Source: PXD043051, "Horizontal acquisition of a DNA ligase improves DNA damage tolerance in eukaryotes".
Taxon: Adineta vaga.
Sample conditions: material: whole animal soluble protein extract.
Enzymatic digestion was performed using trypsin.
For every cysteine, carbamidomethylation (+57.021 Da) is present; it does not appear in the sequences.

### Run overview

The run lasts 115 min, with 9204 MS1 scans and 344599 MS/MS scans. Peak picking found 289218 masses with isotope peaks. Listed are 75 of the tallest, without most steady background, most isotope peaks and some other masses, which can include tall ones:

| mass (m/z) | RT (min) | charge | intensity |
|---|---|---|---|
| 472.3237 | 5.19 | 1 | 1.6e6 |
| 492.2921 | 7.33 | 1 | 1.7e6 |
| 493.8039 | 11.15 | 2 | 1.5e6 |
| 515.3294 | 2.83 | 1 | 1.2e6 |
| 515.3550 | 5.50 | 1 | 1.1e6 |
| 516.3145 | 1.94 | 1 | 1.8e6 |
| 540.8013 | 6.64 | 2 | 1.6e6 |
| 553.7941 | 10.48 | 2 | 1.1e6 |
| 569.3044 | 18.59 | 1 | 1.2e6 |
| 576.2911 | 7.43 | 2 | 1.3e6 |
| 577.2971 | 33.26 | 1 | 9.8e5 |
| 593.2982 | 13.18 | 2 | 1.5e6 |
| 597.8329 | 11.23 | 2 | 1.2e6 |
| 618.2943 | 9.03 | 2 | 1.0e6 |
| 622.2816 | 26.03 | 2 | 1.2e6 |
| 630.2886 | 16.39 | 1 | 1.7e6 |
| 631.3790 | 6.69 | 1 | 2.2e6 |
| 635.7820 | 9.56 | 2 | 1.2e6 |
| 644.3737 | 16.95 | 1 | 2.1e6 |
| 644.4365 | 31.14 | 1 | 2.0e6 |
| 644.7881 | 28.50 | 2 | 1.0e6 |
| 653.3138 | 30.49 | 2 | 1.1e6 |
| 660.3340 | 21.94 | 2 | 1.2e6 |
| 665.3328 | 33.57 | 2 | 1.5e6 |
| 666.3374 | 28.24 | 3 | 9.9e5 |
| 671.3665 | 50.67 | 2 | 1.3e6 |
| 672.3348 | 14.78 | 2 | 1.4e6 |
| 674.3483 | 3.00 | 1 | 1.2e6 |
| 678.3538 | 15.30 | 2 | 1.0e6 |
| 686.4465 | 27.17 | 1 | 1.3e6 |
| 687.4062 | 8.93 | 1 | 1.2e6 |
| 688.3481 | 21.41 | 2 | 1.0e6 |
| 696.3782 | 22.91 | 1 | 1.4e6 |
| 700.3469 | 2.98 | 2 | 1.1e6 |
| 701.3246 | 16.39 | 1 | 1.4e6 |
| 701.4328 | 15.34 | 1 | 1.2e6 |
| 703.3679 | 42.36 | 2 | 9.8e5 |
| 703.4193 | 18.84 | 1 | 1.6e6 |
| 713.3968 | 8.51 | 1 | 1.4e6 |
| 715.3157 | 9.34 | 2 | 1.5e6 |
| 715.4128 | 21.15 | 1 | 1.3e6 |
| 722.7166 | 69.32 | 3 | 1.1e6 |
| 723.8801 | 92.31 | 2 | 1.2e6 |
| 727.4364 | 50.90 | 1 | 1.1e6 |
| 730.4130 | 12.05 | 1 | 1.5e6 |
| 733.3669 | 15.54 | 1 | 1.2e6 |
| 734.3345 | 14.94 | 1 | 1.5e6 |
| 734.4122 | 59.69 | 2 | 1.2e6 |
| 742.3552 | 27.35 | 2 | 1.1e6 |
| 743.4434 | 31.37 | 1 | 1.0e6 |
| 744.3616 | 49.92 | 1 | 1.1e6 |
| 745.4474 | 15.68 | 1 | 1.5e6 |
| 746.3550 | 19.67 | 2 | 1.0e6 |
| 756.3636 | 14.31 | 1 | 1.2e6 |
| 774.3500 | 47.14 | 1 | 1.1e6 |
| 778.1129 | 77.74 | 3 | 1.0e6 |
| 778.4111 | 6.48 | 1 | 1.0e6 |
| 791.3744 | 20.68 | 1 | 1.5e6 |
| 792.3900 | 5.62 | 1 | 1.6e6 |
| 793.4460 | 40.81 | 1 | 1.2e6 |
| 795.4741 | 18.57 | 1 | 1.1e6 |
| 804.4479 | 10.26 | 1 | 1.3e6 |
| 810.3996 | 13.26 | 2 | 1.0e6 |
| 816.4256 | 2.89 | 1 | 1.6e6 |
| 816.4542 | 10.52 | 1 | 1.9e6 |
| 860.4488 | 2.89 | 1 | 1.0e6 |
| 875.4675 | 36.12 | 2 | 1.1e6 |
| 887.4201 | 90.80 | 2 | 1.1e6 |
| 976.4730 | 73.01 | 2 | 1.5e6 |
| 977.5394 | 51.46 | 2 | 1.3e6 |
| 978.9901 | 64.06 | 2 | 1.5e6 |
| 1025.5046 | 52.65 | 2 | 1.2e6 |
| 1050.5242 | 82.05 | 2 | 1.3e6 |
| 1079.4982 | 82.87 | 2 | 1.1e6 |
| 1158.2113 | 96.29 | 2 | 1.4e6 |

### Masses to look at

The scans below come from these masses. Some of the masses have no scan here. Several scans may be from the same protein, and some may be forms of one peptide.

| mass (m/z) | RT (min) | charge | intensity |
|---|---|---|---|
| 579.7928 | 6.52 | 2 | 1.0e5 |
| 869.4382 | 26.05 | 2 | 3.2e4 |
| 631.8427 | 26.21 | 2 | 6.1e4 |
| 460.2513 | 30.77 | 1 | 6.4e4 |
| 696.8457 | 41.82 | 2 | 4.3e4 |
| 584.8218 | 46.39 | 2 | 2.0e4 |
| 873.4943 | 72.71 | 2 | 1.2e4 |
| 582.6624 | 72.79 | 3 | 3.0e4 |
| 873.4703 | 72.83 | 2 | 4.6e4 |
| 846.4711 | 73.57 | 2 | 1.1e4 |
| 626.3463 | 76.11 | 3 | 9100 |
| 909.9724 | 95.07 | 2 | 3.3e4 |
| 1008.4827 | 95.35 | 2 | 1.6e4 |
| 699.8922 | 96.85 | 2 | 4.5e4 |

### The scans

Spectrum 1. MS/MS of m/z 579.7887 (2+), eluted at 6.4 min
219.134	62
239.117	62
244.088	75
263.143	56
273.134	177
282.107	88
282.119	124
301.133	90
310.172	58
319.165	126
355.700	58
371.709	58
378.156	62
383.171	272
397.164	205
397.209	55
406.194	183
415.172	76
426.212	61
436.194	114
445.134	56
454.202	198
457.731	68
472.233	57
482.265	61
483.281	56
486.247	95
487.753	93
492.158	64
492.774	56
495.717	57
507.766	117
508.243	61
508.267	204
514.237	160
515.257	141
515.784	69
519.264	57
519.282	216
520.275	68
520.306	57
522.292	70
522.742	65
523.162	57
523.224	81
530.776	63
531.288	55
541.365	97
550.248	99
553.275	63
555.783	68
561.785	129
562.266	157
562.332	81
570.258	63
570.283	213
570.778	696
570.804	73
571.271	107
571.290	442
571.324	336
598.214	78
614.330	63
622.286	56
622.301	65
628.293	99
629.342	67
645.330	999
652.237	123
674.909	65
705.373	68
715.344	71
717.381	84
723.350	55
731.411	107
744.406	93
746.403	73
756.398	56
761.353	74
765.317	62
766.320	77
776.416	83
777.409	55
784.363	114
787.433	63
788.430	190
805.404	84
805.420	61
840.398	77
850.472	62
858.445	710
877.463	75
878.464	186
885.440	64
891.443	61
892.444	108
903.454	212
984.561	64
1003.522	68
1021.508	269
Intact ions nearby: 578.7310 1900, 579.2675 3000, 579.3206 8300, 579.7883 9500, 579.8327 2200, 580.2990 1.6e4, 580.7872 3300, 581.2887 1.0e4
Rank 1: HYNVPQGSTR
Probability: 0.55
Lower-ranked matches: none
Peak identities: 645.330 -> y6+; 744.406 -> y7+; 858.445 -> y8+; 1021.508 -> y9+; 301.133 -> b2+; 415.172 -> b3+; 514.237 -> b4+; 628.293 -> y6-NH3+; 397.164 -> b3-H2O+; 273.134 -> a2+; 486.247 -> a4+; 570.778 -> parent-H2O++; 571.271 -> parent-NH3++

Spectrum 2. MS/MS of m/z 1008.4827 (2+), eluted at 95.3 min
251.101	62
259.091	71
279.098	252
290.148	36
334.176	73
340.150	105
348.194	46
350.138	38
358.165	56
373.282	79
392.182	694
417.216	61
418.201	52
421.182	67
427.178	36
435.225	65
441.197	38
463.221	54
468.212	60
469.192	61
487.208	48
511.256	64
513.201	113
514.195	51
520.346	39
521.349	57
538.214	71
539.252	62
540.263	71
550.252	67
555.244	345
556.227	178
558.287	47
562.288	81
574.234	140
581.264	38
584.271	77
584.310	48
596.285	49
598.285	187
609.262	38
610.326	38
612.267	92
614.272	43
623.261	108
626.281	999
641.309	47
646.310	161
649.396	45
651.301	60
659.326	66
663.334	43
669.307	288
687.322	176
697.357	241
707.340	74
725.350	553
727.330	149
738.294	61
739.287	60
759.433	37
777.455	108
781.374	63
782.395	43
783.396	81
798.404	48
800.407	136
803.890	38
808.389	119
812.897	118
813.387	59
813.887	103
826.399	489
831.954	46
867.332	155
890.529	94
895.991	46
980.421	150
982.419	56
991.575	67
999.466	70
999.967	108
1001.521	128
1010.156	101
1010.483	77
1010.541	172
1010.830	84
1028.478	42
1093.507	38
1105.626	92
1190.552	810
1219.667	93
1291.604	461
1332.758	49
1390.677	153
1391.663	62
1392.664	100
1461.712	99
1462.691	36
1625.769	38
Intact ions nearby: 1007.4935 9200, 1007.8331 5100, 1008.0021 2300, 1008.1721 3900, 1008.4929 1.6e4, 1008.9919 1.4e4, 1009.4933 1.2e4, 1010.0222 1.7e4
Rank 1: DYIYAVTPLLEDAMMDR
Probability: 0.99
Lower-ranked matches: none
Peak identities: 290.148 -> y2+; 421.182 -> y3+; 623.261 -> y5+; 738.294 -> y6+; 867.332 -> y7+; 980.421 -> y8+; 1093.507 -> y9+; 1190.552 -> y10+; 1291.604 -> y11+; 646.310 -> y11++; 1390.677 -> y12+; 1461.712 -> y13+; 812.897 -> y14++; 279.098 -> b2+; 392.182 -> b3+; 555.244 -> b4+; 626.281 -> b5+; 725.350 -> b6+; 826.399 -> b7+; 687.322 -> y12-NH3++; 803.890 -> y14-H2O++; 707.340 -> b6-H2O+; 808.389 -> b7-H2O+; 251.101 -> a2+; 598.285 -> a5+; 697.357 -> a6+; 798.404 -> a7+; 999.466 -> parent-H2O++; 999.967 -> parent-NH3++; 334.176 -> YAV internal; 348.194 -> IYA internal; 435.225 -> YAVT internal; 511.256 -> YIYA internal

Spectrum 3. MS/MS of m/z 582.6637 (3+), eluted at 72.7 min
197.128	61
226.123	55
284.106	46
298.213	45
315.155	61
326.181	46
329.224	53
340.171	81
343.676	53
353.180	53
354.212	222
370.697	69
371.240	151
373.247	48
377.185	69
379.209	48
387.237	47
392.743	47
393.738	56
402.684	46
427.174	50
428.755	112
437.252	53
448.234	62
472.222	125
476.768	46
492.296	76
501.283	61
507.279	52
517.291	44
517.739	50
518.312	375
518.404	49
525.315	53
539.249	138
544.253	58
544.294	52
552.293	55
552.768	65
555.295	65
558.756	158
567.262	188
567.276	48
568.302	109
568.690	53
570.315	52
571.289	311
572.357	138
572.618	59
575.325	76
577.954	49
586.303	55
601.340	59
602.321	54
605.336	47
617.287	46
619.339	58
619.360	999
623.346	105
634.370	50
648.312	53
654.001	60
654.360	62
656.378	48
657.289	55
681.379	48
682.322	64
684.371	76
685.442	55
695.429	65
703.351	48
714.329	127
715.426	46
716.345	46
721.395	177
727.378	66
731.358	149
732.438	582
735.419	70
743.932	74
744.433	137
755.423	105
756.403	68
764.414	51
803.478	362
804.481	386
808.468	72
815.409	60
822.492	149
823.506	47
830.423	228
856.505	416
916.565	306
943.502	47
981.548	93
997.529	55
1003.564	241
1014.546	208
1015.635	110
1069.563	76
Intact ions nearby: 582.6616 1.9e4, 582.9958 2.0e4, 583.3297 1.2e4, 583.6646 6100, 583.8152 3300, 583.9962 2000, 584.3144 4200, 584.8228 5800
Rank 1: MKPPNYVLAITFPVR
Probability: 0.99
Lower-ranked matches: none
Peak identities: 371.240 -> y3+; 518.312 -> y4+; 619.360 -> y5+; 732.438 -> y6+; 803.478 -> y7+; 916.565 -> y8+; 1015.635 -> y9+; 743.932 -> y13++; 568.302 -> b5+; 731.358 -> b6+; 830.423 -> b7+; 943.502 -> b8+; 1014.546 -> b9+; 354.212 -> y3-NH3+; 501.283 -> y4-NH3+; 601.340 -> y5-H2O+; 602.321 -> y5-NH3+; 715.426 -> y6-NH3+; 735.419 -> y13-NH3++; 340.171 -> b3-NH3+; 714.329 -> b6-NH3+; 997.529 -> b9-NH3+; 197.128 -> PV internal; 298.213 -> LAI internal; 377.185 -> NYV internal; 437.252 -> KPPN internal; 472.222 -> PPNY internal; 571.289 -> PPNYV internal; 684.371 -> PPNYVL internal

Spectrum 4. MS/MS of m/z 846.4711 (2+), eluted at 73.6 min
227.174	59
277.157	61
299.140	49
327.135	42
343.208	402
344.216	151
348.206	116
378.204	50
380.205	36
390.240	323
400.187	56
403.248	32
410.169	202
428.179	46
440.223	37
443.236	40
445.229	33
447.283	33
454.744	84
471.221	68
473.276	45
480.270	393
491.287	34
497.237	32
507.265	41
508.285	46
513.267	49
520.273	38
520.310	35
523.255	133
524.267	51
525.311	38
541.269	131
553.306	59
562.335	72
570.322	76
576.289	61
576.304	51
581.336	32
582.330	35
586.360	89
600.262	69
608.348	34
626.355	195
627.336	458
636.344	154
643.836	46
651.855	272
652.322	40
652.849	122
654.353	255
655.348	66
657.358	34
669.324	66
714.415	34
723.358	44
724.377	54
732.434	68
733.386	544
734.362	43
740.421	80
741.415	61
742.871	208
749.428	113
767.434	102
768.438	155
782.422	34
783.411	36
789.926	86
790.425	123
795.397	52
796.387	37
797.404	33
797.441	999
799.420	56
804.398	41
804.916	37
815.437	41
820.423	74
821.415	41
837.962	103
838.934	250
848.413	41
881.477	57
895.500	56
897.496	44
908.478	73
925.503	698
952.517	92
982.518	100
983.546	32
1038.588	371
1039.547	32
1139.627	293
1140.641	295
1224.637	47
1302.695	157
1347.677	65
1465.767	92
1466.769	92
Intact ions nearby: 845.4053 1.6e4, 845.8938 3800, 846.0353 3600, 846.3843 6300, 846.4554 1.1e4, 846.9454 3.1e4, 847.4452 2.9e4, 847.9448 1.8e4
Rank 1: ILYYTLQGLFHPAR
Probability: 0.99
Lower-ranked matches: none
Peak identities: 343.208 -> y3+; 480.270 -> y4+; 627.336 -> y5+; 740.421 -> y6+; 797.441 -> y7+; 925.503 -> y8+; 1038.588 -> y9+; 1139.627 -> y10+; 570.322 -> y10++; 1302.695 -> y11+; 651.855 -> y11++; 1465.767 -> y12+; 733.386 -> y12++; 789.926 -> y13++; 227.174 -> b2+; 390.240 -> b3+; 553.306 -> b4+; 654.353 -> b5+; 767.434 -> b6+; 895.500 -> b7+; 952.517 -> b8+; 908.478 -> y8-NH3+; 454.744 -> y8-NH3++; 724.377 -> y12-H2O++; 636.344 -> b5-H2O+; 749.428 -> b6-H2O+; 525.311 -> a4+; 626.355 -> a5+; 837.962 -> parent-NH3++; 277.157 -> LY internal; 299.140 -> YY-CO internal; 327.135 -> YY internal; 378.204 -> YTL internal; 440.223 -> LYY internal; 541.269 -> LYYT internal; 790.425 -> y13++ isotope; 1466.769 -> y12+ isotope

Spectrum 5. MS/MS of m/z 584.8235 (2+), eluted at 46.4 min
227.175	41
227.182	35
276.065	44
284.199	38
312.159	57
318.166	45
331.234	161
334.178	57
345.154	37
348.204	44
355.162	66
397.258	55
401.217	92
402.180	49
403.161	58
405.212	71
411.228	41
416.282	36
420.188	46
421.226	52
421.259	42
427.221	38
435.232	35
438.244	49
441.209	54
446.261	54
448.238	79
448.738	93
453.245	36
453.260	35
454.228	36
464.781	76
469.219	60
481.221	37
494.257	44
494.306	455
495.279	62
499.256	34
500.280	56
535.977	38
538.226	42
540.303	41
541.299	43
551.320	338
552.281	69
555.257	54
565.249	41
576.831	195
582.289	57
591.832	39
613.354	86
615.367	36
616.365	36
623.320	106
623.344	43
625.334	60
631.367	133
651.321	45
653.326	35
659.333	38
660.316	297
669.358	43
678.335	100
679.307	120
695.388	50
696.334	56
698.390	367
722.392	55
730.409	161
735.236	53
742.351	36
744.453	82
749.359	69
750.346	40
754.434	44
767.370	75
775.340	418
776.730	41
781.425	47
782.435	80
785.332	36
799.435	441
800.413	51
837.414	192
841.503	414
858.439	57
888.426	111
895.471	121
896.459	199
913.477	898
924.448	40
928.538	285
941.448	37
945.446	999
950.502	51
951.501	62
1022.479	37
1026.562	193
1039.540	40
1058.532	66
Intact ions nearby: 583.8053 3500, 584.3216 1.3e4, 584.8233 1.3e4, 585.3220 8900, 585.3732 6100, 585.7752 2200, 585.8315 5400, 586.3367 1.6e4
Rank 1: AAINTFGYIAK
Probability: 0.99
Lower-ranked matches: none
Peak identities: 331.234 -> y3+; 494.306 -> y4+; 551.320 -> y5+; 698.390 -> y6+; 799.435 -> y7+; 913.477 -> y8+; 1026.562 -> y9+; 951.501 -> b9+; 781.425 -> y7-H2O+; 895.471 -> y8-H2O+; 896.459 -> y8-NH3+; 448.238 -> y8-H2O++; 540.303 -> y10-H2O++; 453.245 -> b5-H2O+; 454.228 -> b5-NH3+; 334.178 -> GYI internal; 405.212 -> GYIA internal; 420.188 -> NTFG internal

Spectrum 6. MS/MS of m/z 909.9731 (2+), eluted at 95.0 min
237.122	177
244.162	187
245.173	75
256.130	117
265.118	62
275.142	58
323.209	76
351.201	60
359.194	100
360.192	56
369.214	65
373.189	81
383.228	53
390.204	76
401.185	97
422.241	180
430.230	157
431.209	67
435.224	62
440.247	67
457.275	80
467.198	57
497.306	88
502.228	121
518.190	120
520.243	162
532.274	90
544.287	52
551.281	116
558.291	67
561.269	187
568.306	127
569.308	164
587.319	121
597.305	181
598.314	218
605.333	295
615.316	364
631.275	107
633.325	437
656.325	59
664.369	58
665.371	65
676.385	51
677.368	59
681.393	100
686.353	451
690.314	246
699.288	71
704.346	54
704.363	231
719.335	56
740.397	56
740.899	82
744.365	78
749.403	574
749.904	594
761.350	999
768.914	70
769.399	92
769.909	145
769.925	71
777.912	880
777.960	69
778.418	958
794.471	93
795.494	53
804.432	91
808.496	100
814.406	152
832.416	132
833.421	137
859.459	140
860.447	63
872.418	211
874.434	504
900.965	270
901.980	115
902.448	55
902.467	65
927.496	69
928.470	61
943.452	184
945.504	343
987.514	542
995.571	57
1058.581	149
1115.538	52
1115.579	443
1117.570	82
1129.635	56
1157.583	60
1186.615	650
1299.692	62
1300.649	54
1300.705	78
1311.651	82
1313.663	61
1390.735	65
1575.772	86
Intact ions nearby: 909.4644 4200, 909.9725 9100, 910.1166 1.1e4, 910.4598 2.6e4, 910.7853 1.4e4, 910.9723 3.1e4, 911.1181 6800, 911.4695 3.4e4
Rank 1: TYGPTLAQLIAEMADPK
Probability: 0.99
Lower-ranked matches: none
Peak identities: 244.162 -> y2+; 359.194 -> y3+; 430.230 -> y4+; 561.269 -> y5+; 690.314 -> y6+; 761.350 -> y7+; 874.434 -> y8+; 987.514 -> y9+; 1115.579 -> y10+; 558.291 -> y10++; 1186.615 -> y11+; 1299.692 -> y12+; 749.403 -> y14++; 777.912 -> y15++; 265.118 -> b2+; 520.243 -> b5+; 633.325 -> b6+; 704.363 -> b7+; 832.416 -> b8+; 945.504 -> b9+; 1058.581 -> b10+; 1129.635 -> b11+; 1575.772 -> b15+; 740.397 -> y14-H2O++; 740.899 -> y14-NH3++; 768.914 -> y15-H2O++; 769.399 -> y15-NH3++; 401.185 -> b4-H2O+; 502.228 -> b5-H2O+; 615.316 -> b6-H2O+; 686.353 -> b7-H2O+; 814.406 -> b8-H2O+; 927.496 -> b9-H2O+; 928.470 -> b9-NH3+; 237.122 -> a2+; 605.333 -> a6+; 900.965 -> parent-H2O++; 256.130 -> GPT internal; 369.214 -> GPTL internal; 383.228 -> PTLA internal; 749.904 -> y14++ isotope; 778.418 -> y15++ isotope; 833.421 -> b8+ isotope; 1300.705 -> y12+ isotope

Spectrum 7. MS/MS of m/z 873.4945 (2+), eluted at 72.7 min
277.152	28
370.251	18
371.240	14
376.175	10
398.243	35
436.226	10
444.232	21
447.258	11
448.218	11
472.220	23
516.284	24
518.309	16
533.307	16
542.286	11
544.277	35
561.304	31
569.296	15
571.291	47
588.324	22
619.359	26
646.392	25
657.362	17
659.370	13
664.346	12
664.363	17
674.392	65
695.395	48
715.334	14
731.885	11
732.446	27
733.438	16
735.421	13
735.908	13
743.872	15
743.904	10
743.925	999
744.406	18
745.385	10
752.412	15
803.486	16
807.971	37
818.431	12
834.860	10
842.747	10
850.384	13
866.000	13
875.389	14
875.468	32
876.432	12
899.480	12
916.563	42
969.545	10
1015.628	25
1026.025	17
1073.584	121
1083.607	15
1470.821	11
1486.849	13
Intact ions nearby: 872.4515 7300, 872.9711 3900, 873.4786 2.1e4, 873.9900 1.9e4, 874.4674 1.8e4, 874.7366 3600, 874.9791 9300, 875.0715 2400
Same neutral mass as scan 3, in a different charge state and at about the same time. Shared peaks include scan 3's y3+, y4+, y5+, y6+, y7+, y8+, y9+ and y13++.
Rank 1: MKPPNYVLAITFPVR
Probability: 0.99
Lower-ranked matches: none
Peak identities: 371.240 -> y3+; 518.309 -> y4+; 619.359 -> y5+; 732.446 -> y6+; 803.486 -> y7+; 916.563 -> y8+; 1015.628 -> y9+; 695.395 -> y12++; 1486.849 -> y13+; 743.925 -> y13++; 807.971 -> y14++; 735.421 -> y13-NH3++; 447.258 -> YVLA internal; 472.220 -> PPNY internal; 571.291 -> PPNYV internal

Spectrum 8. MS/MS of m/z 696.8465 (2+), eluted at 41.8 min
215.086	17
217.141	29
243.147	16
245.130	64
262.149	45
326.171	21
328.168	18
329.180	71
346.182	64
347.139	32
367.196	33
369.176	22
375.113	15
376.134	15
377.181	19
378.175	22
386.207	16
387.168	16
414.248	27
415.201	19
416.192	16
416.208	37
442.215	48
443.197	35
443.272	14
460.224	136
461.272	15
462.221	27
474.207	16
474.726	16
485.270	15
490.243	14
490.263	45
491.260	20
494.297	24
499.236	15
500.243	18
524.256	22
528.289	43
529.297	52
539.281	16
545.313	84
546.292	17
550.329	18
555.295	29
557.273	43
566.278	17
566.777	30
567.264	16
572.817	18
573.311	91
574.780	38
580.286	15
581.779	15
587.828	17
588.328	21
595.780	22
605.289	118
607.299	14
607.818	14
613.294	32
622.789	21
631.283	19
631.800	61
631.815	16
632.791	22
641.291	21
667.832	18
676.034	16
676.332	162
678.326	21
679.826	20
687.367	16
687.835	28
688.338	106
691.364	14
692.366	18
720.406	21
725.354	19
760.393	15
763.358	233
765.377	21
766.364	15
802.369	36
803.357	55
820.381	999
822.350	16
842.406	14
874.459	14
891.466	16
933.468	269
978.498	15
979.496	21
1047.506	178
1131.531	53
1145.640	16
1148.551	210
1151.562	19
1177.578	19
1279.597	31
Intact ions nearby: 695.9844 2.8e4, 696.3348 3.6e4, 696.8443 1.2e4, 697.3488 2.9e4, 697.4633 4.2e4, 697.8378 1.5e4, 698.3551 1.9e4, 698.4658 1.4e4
Rank 1: IMTNLGSADIDSR
Probability: 0.99
Lower-ranked matches: none
Peak identities: 262.149 -> y2+; 377.181 -> y3+; 490.263 -> y4+; 605.289 -> y5+; 676.332 -> y6+; 763.358 -> y7+; 820.381 -> y8+; 933.468 -> y9+; 1047.506 -> y10+; 524.256 -> y10++; 1148.551 -> y11+; 574.780 -> y11++; 1279.597 -> y12+; 245.130 -> b2+; 346.182 -> b3+; 460.224 -> b4+; 573.311 -> b5+; 1131.531 -> b11+; 802.369 -> y8-H2O+; 803.357 -> y8-NH3+; 566.278 -> y11-NH3++; 631.283 -> y12-H2O++; 631.800 -> y12-NH3++; 328.168 -> b3-H2O+; 442.215 -> b4-H2O+; 443.197 -> b4-NH3+; 555.295 -> b5-H2O+; 613.294 -> b6-NH3+; 217.141 -> a2+; 545.313 -> a5+; 687.835 -> parent-H2O++; 688.338 -> parent-NH3++; 329.180 -> TNL internal; 347.139 -> MTN internal; 386.207 -> TNLG internal

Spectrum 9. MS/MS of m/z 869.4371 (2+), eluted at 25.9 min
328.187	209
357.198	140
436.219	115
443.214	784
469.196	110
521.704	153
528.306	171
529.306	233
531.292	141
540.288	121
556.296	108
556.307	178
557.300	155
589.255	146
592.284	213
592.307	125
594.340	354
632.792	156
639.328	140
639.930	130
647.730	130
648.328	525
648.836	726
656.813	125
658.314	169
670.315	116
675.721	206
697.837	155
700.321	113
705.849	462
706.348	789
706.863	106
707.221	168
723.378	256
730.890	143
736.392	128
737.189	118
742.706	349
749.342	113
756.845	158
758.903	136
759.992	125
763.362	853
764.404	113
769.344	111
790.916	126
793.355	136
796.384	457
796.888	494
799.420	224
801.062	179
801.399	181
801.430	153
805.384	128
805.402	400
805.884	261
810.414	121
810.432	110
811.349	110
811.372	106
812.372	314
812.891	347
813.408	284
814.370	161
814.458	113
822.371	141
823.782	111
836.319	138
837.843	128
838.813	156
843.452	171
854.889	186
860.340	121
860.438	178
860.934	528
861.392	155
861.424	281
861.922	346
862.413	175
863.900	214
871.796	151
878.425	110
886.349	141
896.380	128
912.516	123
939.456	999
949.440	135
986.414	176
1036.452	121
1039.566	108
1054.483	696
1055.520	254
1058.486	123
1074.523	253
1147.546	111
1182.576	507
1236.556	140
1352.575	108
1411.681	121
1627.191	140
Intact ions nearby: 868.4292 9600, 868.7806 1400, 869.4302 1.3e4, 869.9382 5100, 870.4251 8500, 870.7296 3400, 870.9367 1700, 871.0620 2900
Rank 1: IVDDLKDESEQYRK
Probability: 0.99
Lower-ranked matches: none
Peak identities: 594.340 -> y4+; 723.378 -> y5+; 810.414 -> y6+; 939.456 -> y7+; 1054.483 -> y8+; 1182.576 -> y9+; 648.328 -> y10++; 705.849 -> y11++; 763.362 -> y12++; 812.891 -> y13++; 328.187 -> b3+; 443.214 -> b4+; 556.296 -> b5+; 799.420 -> b7+; 796.384 -> b13++; 706.348 -> y5-NH3+; 639.328 -> y10-H2O++; 528.306 -> a5+; 860.438 -> parent-H2O++; 860.934 -> parent-NH3++; 648.836 -> y10++ isotope; 796.888 -> b13++ isotope

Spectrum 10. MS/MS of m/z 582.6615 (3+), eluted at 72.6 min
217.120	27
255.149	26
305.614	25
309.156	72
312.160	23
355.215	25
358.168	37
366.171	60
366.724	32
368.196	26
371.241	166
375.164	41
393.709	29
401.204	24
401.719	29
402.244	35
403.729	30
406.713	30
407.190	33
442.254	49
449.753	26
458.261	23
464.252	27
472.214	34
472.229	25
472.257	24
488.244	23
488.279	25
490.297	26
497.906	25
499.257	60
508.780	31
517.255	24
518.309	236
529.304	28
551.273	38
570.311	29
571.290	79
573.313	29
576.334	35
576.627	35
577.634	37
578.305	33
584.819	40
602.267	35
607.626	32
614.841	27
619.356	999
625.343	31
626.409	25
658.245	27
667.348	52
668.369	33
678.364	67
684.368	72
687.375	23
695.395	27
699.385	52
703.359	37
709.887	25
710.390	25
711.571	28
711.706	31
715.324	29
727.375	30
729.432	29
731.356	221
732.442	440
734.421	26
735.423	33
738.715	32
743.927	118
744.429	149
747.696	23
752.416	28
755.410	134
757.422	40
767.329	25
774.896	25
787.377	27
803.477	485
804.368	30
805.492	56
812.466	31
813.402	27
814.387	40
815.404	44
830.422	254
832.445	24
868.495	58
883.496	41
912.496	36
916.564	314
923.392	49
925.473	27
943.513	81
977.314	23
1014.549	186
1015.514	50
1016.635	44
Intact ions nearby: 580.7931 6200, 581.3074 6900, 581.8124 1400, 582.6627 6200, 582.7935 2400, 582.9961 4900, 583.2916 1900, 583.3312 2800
Same precursor as scan 3 and at about the same time. The peaks in common include scan 3's b9+, y3+, y4+, y5+, y6+, y7+, y8+ and y13++.
Rank 1: MKPPNYVLAITFPVR
Probability: 0.99
Lower-ranked matches: none
Peak identities: 371.241 -> y3+; 518.309 -> y4+; 619.356 -> y5+; 732.442 -> y6+; 366.724 -> y6++; 803.477 -> y7+; 402.244 -> y7++; 916.564 -> y8+; 695.395 -> y12++; 743.927 -> y13++; 731.356 -> b6+; 830.422 -> b7+; 943.513 -> b8+; 472.257 -> b8++; 1014.549 -> b9+; 614.841 -> b11++; 813.402 -> b7-NH3+; 406.713 -> b7-H2O++; 499.257 -> b9-NH3++; 703.359 -> a6+; 309.156 -> PPN internal; 375.164 -> PNY internal; 571.290 -> PPNYV internal; 684.368 -> PPNYVL internal; 744.429 -> y13++ isotope

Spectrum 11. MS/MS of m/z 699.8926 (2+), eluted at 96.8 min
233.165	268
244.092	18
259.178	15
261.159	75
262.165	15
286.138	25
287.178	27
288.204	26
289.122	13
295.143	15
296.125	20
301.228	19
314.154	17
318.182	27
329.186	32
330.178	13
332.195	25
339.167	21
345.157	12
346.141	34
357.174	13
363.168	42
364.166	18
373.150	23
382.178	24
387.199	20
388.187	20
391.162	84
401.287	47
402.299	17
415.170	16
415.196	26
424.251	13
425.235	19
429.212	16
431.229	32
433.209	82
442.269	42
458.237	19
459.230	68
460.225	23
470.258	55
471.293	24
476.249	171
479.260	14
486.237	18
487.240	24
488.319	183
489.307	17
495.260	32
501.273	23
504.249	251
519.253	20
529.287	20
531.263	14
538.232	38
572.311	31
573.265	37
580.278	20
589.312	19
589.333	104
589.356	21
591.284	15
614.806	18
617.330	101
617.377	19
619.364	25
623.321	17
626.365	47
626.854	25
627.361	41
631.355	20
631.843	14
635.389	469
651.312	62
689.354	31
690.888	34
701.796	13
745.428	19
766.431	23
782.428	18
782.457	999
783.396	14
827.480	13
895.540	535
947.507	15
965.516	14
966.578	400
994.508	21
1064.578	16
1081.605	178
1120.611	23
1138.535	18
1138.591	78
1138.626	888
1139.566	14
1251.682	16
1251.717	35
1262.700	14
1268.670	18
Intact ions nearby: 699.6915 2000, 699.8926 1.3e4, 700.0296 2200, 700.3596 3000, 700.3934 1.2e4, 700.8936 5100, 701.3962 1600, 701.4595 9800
Rank 1: unidentified

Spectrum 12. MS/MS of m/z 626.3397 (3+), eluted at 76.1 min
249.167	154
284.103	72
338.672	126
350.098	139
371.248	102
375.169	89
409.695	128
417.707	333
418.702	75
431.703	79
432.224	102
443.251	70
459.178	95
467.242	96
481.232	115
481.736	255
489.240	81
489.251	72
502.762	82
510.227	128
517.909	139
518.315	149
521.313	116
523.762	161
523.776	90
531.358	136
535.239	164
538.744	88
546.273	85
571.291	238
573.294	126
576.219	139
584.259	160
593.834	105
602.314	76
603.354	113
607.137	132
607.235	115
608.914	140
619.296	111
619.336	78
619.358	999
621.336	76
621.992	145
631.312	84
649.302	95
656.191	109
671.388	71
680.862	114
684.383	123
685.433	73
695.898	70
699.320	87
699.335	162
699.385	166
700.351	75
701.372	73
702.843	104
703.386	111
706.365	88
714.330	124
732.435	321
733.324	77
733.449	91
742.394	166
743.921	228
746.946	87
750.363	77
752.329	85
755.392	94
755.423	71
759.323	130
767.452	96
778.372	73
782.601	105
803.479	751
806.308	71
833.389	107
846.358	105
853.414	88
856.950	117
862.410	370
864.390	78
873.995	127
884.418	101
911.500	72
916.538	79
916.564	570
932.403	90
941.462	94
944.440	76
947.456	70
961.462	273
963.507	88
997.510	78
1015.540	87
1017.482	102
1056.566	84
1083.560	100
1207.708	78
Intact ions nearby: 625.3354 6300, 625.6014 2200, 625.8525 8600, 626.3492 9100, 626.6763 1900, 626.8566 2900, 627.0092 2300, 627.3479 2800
Relative to scan 7, this peptide measures about 131.02 Da heavier. The peaks in common include scan 7's y4+, y5+, y6+, y7+, y8+ and y13++.
Rank 1: MMKPPNYVLAITFPVR
Probability: 0.99
Lower-ranked matches: none
Peak identities: 518.315 -> y4+; 619.358 -> y5+; 732.435 -> y6+; 803.479 -> y7+; 916.564 -> y8+; 743.921 -> y13++; 699.335 -> b6+; 862.410 -> b7+; 431.703 -> b7++; 961.462 -> b8+; 481.232 -> b8++; 573.294 -> b10++; 944.440 -> b8-NH3+; 621.336 -> b11-NH3++; 375.169 -> PNY internal; 571.291 -> PPNYV internal

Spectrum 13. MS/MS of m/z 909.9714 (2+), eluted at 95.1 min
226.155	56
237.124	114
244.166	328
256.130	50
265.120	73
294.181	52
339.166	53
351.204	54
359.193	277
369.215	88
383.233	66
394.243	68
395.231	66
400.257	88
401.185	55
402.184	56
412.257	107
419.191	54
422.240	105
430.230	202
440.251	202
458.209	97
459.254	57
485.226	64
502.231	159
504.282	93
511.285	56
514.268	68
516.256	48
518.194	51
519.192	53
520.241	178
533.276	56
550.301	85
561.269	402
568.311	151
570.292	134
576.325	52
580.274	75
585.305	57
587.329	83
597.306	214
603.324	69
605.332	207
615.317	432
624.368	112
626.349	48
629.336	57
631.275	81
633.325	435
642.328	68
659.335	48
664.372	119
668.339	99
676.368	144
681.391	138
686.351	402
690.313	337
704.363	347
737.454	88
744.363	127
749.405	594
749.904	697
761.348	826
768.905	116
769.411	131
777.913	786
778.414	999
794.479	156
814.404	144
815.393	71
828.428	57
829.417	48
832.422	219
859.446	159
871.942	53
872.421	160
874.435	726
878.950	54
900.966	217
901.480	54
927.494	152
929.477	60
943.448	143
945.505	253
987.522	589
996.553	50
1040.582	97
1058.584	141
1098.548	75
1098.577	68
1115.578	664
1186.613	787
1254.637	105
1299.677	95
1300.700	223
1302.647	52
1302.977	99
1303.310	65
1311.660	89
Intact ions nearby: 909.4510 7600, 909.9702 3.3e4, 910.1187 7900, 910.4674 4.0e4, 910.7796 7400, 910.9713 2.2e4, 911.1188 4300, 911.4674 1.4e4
The same precursor as scan 6 and at about the same time. The peaks in common include that scan's y6+, y7+, y8+, y9+, y10+, y11+, y14++ and y15++.
Rank 1: TYGPTLAQLIAEMADPK
Probability: 0.99
Lower-ranked matches: none
Peak identities: 244.166 -> y2+; 359.193 -> y3+; 430.230 -> y4+; 561.269 -> y5+; 690.313 -> y6+; 761.348 -> y7+; 874.435 -> y8+; 987.522 -> y9+; 1115.578 -> y10+; 1186.613 -> y11+; 749.405 -> y14++; 777.913 -> y15++; 859.446 -> y16++; 265.120 -> b2+; 419.191 -> b4+; 520.241 -> b5+; 633.325 -> b6+; 704.363 -> b7+; 832.422 -> b8+; 945.505 -> b9+; 1058.584 -> b10+; 226.155 -> y2-H2O+; 1098.548 -> y10-NH3+; 768.905 -> y15-H2O++; 401.185 -> b4-H2O+; 502.231 -> b5-H2O+; 615.317 -> b6-H2O+; 686.351 -> b7-H2O+; 814.404 -> b8-H2O+; 815.393 -> b8-NH3+; 927.494 -> b9-H2O+; 1040.582 -> b10-H2O+; 237.124 -> a2+; 605.332 -> a6+; 676.368 -> a7+; 900.966 -> parent-H2O++; 256.130 -> GPT internal; 369.215 -> GPTL internal; 511.285 -> PTLAQ internal; 624.368 -> PTLAQL internal; 749.904 -> y14++ isotope; 769.411 -> y15-H2O++ isotope; 778.414 -> y15++ isotope

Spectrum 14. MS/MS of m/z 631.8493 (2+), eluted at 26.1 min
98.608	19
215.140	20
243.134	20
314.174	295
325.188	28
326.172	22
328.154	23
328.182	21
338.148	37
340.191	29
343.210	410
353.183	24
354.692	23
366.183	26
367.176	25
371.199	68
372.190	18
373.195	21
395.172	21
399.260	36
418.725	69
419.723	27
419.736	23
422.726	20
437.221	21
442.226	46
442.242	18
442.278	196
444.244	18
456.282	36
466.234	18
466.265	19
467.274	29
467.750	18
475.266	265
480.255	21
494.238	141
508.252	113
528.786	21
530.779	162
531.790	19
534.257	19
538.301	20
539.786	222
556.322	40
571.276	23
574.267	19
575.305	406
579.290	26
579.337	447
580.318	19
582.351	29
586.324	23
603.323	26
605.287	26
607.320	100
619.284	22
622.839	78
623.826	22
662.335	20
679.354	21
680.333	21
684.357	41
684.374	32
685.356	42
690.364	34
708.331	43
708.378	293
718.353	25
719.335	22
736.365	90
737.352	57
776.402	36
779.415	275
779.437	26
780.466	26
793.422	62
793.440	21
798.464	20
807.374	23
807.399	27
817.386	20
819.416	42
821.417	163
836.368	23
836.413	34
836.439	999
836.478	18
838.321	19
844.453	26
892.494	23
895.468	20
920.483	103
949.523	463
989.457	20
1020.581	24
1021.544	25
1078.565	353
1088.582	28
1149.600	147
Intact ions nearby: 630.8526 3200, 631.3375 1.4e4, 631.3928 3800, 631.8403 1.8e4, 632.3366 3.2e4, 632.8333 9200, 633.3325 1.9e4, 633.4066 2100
Rank 1: IAELGAEHVPAR
Probability: 0.99
Lower-ranked matches: none
Peak identities: 343.210 -> y3+; 442.278 -> y4+; 579.337 -> y5+; 708.378 -> y6+; 354.692 -> y6++; 779.415 -> y7+; 836.439 -> y8+; 418.725 -> y8++; 949.523 -> y9+; 475.266 -> y9++; 1078.565 -> y10+; 539.786 -> y10++; 1149.600 -> y11+; 575.305 -> y11++; 314.174 -> b3+; 684.357 -> b7+; 821.417 -> b8+; 920.483 -> b9+; 1088.582 -> b11+; 690.364 -> y6-H2O+; 819.416 -> y8-NH3+; 530.779 -> y10-H2O++; 466.265 -> b5-H2O+; 793.422 -> a8+; 892.494 -> a9+; 622.839 -> parent-H2O++; 215.140 -> EL-CO internal; 243.134 -> EL internal; 338.148 -> AEH internal

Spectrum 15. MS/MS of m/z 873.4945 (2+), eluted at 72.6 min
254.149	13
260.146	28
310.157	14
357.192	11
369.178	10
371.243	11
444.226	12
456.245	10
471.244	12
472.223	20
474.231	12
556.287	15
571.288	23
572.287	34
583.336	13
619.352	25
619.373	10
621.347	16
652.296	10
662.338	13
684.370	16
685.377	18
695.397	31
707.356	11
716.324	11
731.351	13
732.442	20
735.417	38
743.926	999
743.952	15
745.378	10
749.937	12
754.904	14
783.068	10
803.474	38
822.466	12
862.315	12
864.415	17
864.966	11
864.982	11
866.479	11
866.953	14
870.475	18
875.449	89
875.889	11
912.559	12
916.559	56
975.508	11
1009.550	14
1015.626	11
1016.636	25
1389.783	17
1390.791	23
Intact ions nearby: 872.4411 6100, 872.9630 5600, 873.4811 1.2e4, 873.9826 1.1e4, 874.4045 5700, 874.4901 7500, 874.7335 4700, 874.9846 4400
The same precursor as scan 7 and at about the same time. The peaks in common include that scan's y3+, y5+, y6+, y7+, y8+, y9+, y12++ and y13++.
Rank 1: MKPPNYVLAITFPVR
Probability: 0.99
Lower-ranked matches: none
Peak identities: 371.243 -> y3+; 619.352 -> y5+; 732.442 -> y6+; 803.474 -> y7+; 916.559 -> y8+; 1015.626 -> y9+; 1389.783 -> y12+; 695.397 -> y12++; 743.926 -> y13++; 260.146 -> b2+; 357.192 -> b3+; 731.351 -> b6+; 735.417 -> y13-NH3++; 864.982 -> parent-NH3++; 474.231 -> PNYV internal; 571.288 -> PPNYV internal; 684.370 -> PPNYVL internal; 1390.791 -> y12+ isotope

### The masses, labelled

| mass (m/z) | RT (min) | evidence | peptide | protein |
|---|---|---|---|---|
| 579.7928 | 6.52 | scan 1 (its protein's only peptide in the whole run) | HYNVPQGSTR (uncertain) | Uncharacterized protein (A0A815JNT7), if the peptide is right (rests on one peptide) |
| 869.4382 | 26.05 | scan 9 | IVDDLKDESEQYRK | Splicing factor 3B subunit 1 (A0A814AUC1) |
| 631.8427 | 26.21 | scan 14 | IAELGAEHVPAR | Splicing factor 3B subunit 1 (A0A814AUC1) |
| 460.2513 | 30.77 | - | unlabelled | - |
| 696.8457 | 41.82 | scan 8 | IMTNLGSADIDSR | Splicing factor 3B subunit 1 (A0A814AUC1) |
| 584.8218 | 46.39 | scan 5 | AAINTFGYIAK | Splicing factor 3B subunit 1 (A0A814AUC1) |
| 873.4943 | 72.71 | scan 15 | MKPPNYVLAITFPVR | glutamate dehydrogenase [NAD(P)(+)] (A0A814X4G0) |
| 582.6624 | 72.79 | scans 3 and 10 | MKPPNYVLAITFPVR | glutamate dehydrogenase [NAD(P)(+)] (A0A814X4G0) |
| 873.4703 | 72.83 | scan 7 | MKPPNYVLAITFPVR | glutamate dehydrogenase [NAD(P)(+)] (A0A814X4G0) |
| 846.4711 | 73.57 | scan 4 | ILYYTLQGLFHPAR | Splicing factor 3B subunit 1 (A0A814AUC1) |
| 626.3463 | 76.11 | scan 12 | MMKPPNYVLAITFPVR | glutamate dehydrogenase [NAD(P)(+)] (A0A814X4G0) |
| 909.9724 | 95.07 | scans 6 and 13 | TYGPTLAQLIAEMADPK | Uncharacterized protein (A0A813V0G5) |
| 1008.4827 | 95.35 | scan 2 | DYIYAVTPLLEDAMMDR | Splicing factor 3B subunit 1 (A0A814AUC1) |
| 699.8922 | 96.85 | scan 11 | unlabelled | - |

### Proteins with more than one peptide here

- Scans 2, 4, 5, 8, 9 and 14: 6 peptides of Splicing factor 3B subunit 1 (EDS130_LOCUS10705, A0A814AUC1, Adineta ricciae). These scans cover residues 856-869, 878-890, 1045-1056, 1079-1089, 1167-1183 and 1249-1262 of its 1325 residues.
- Scans 3, 7, 10, 12 and 15: 2 peptides of glutamate dehydrogenase [NAD(P)(+)] (XAT740_LOCUS24103, A0A814X4G0, Adineta ricciae). These scans cover residues 101-116 of its 556 residues.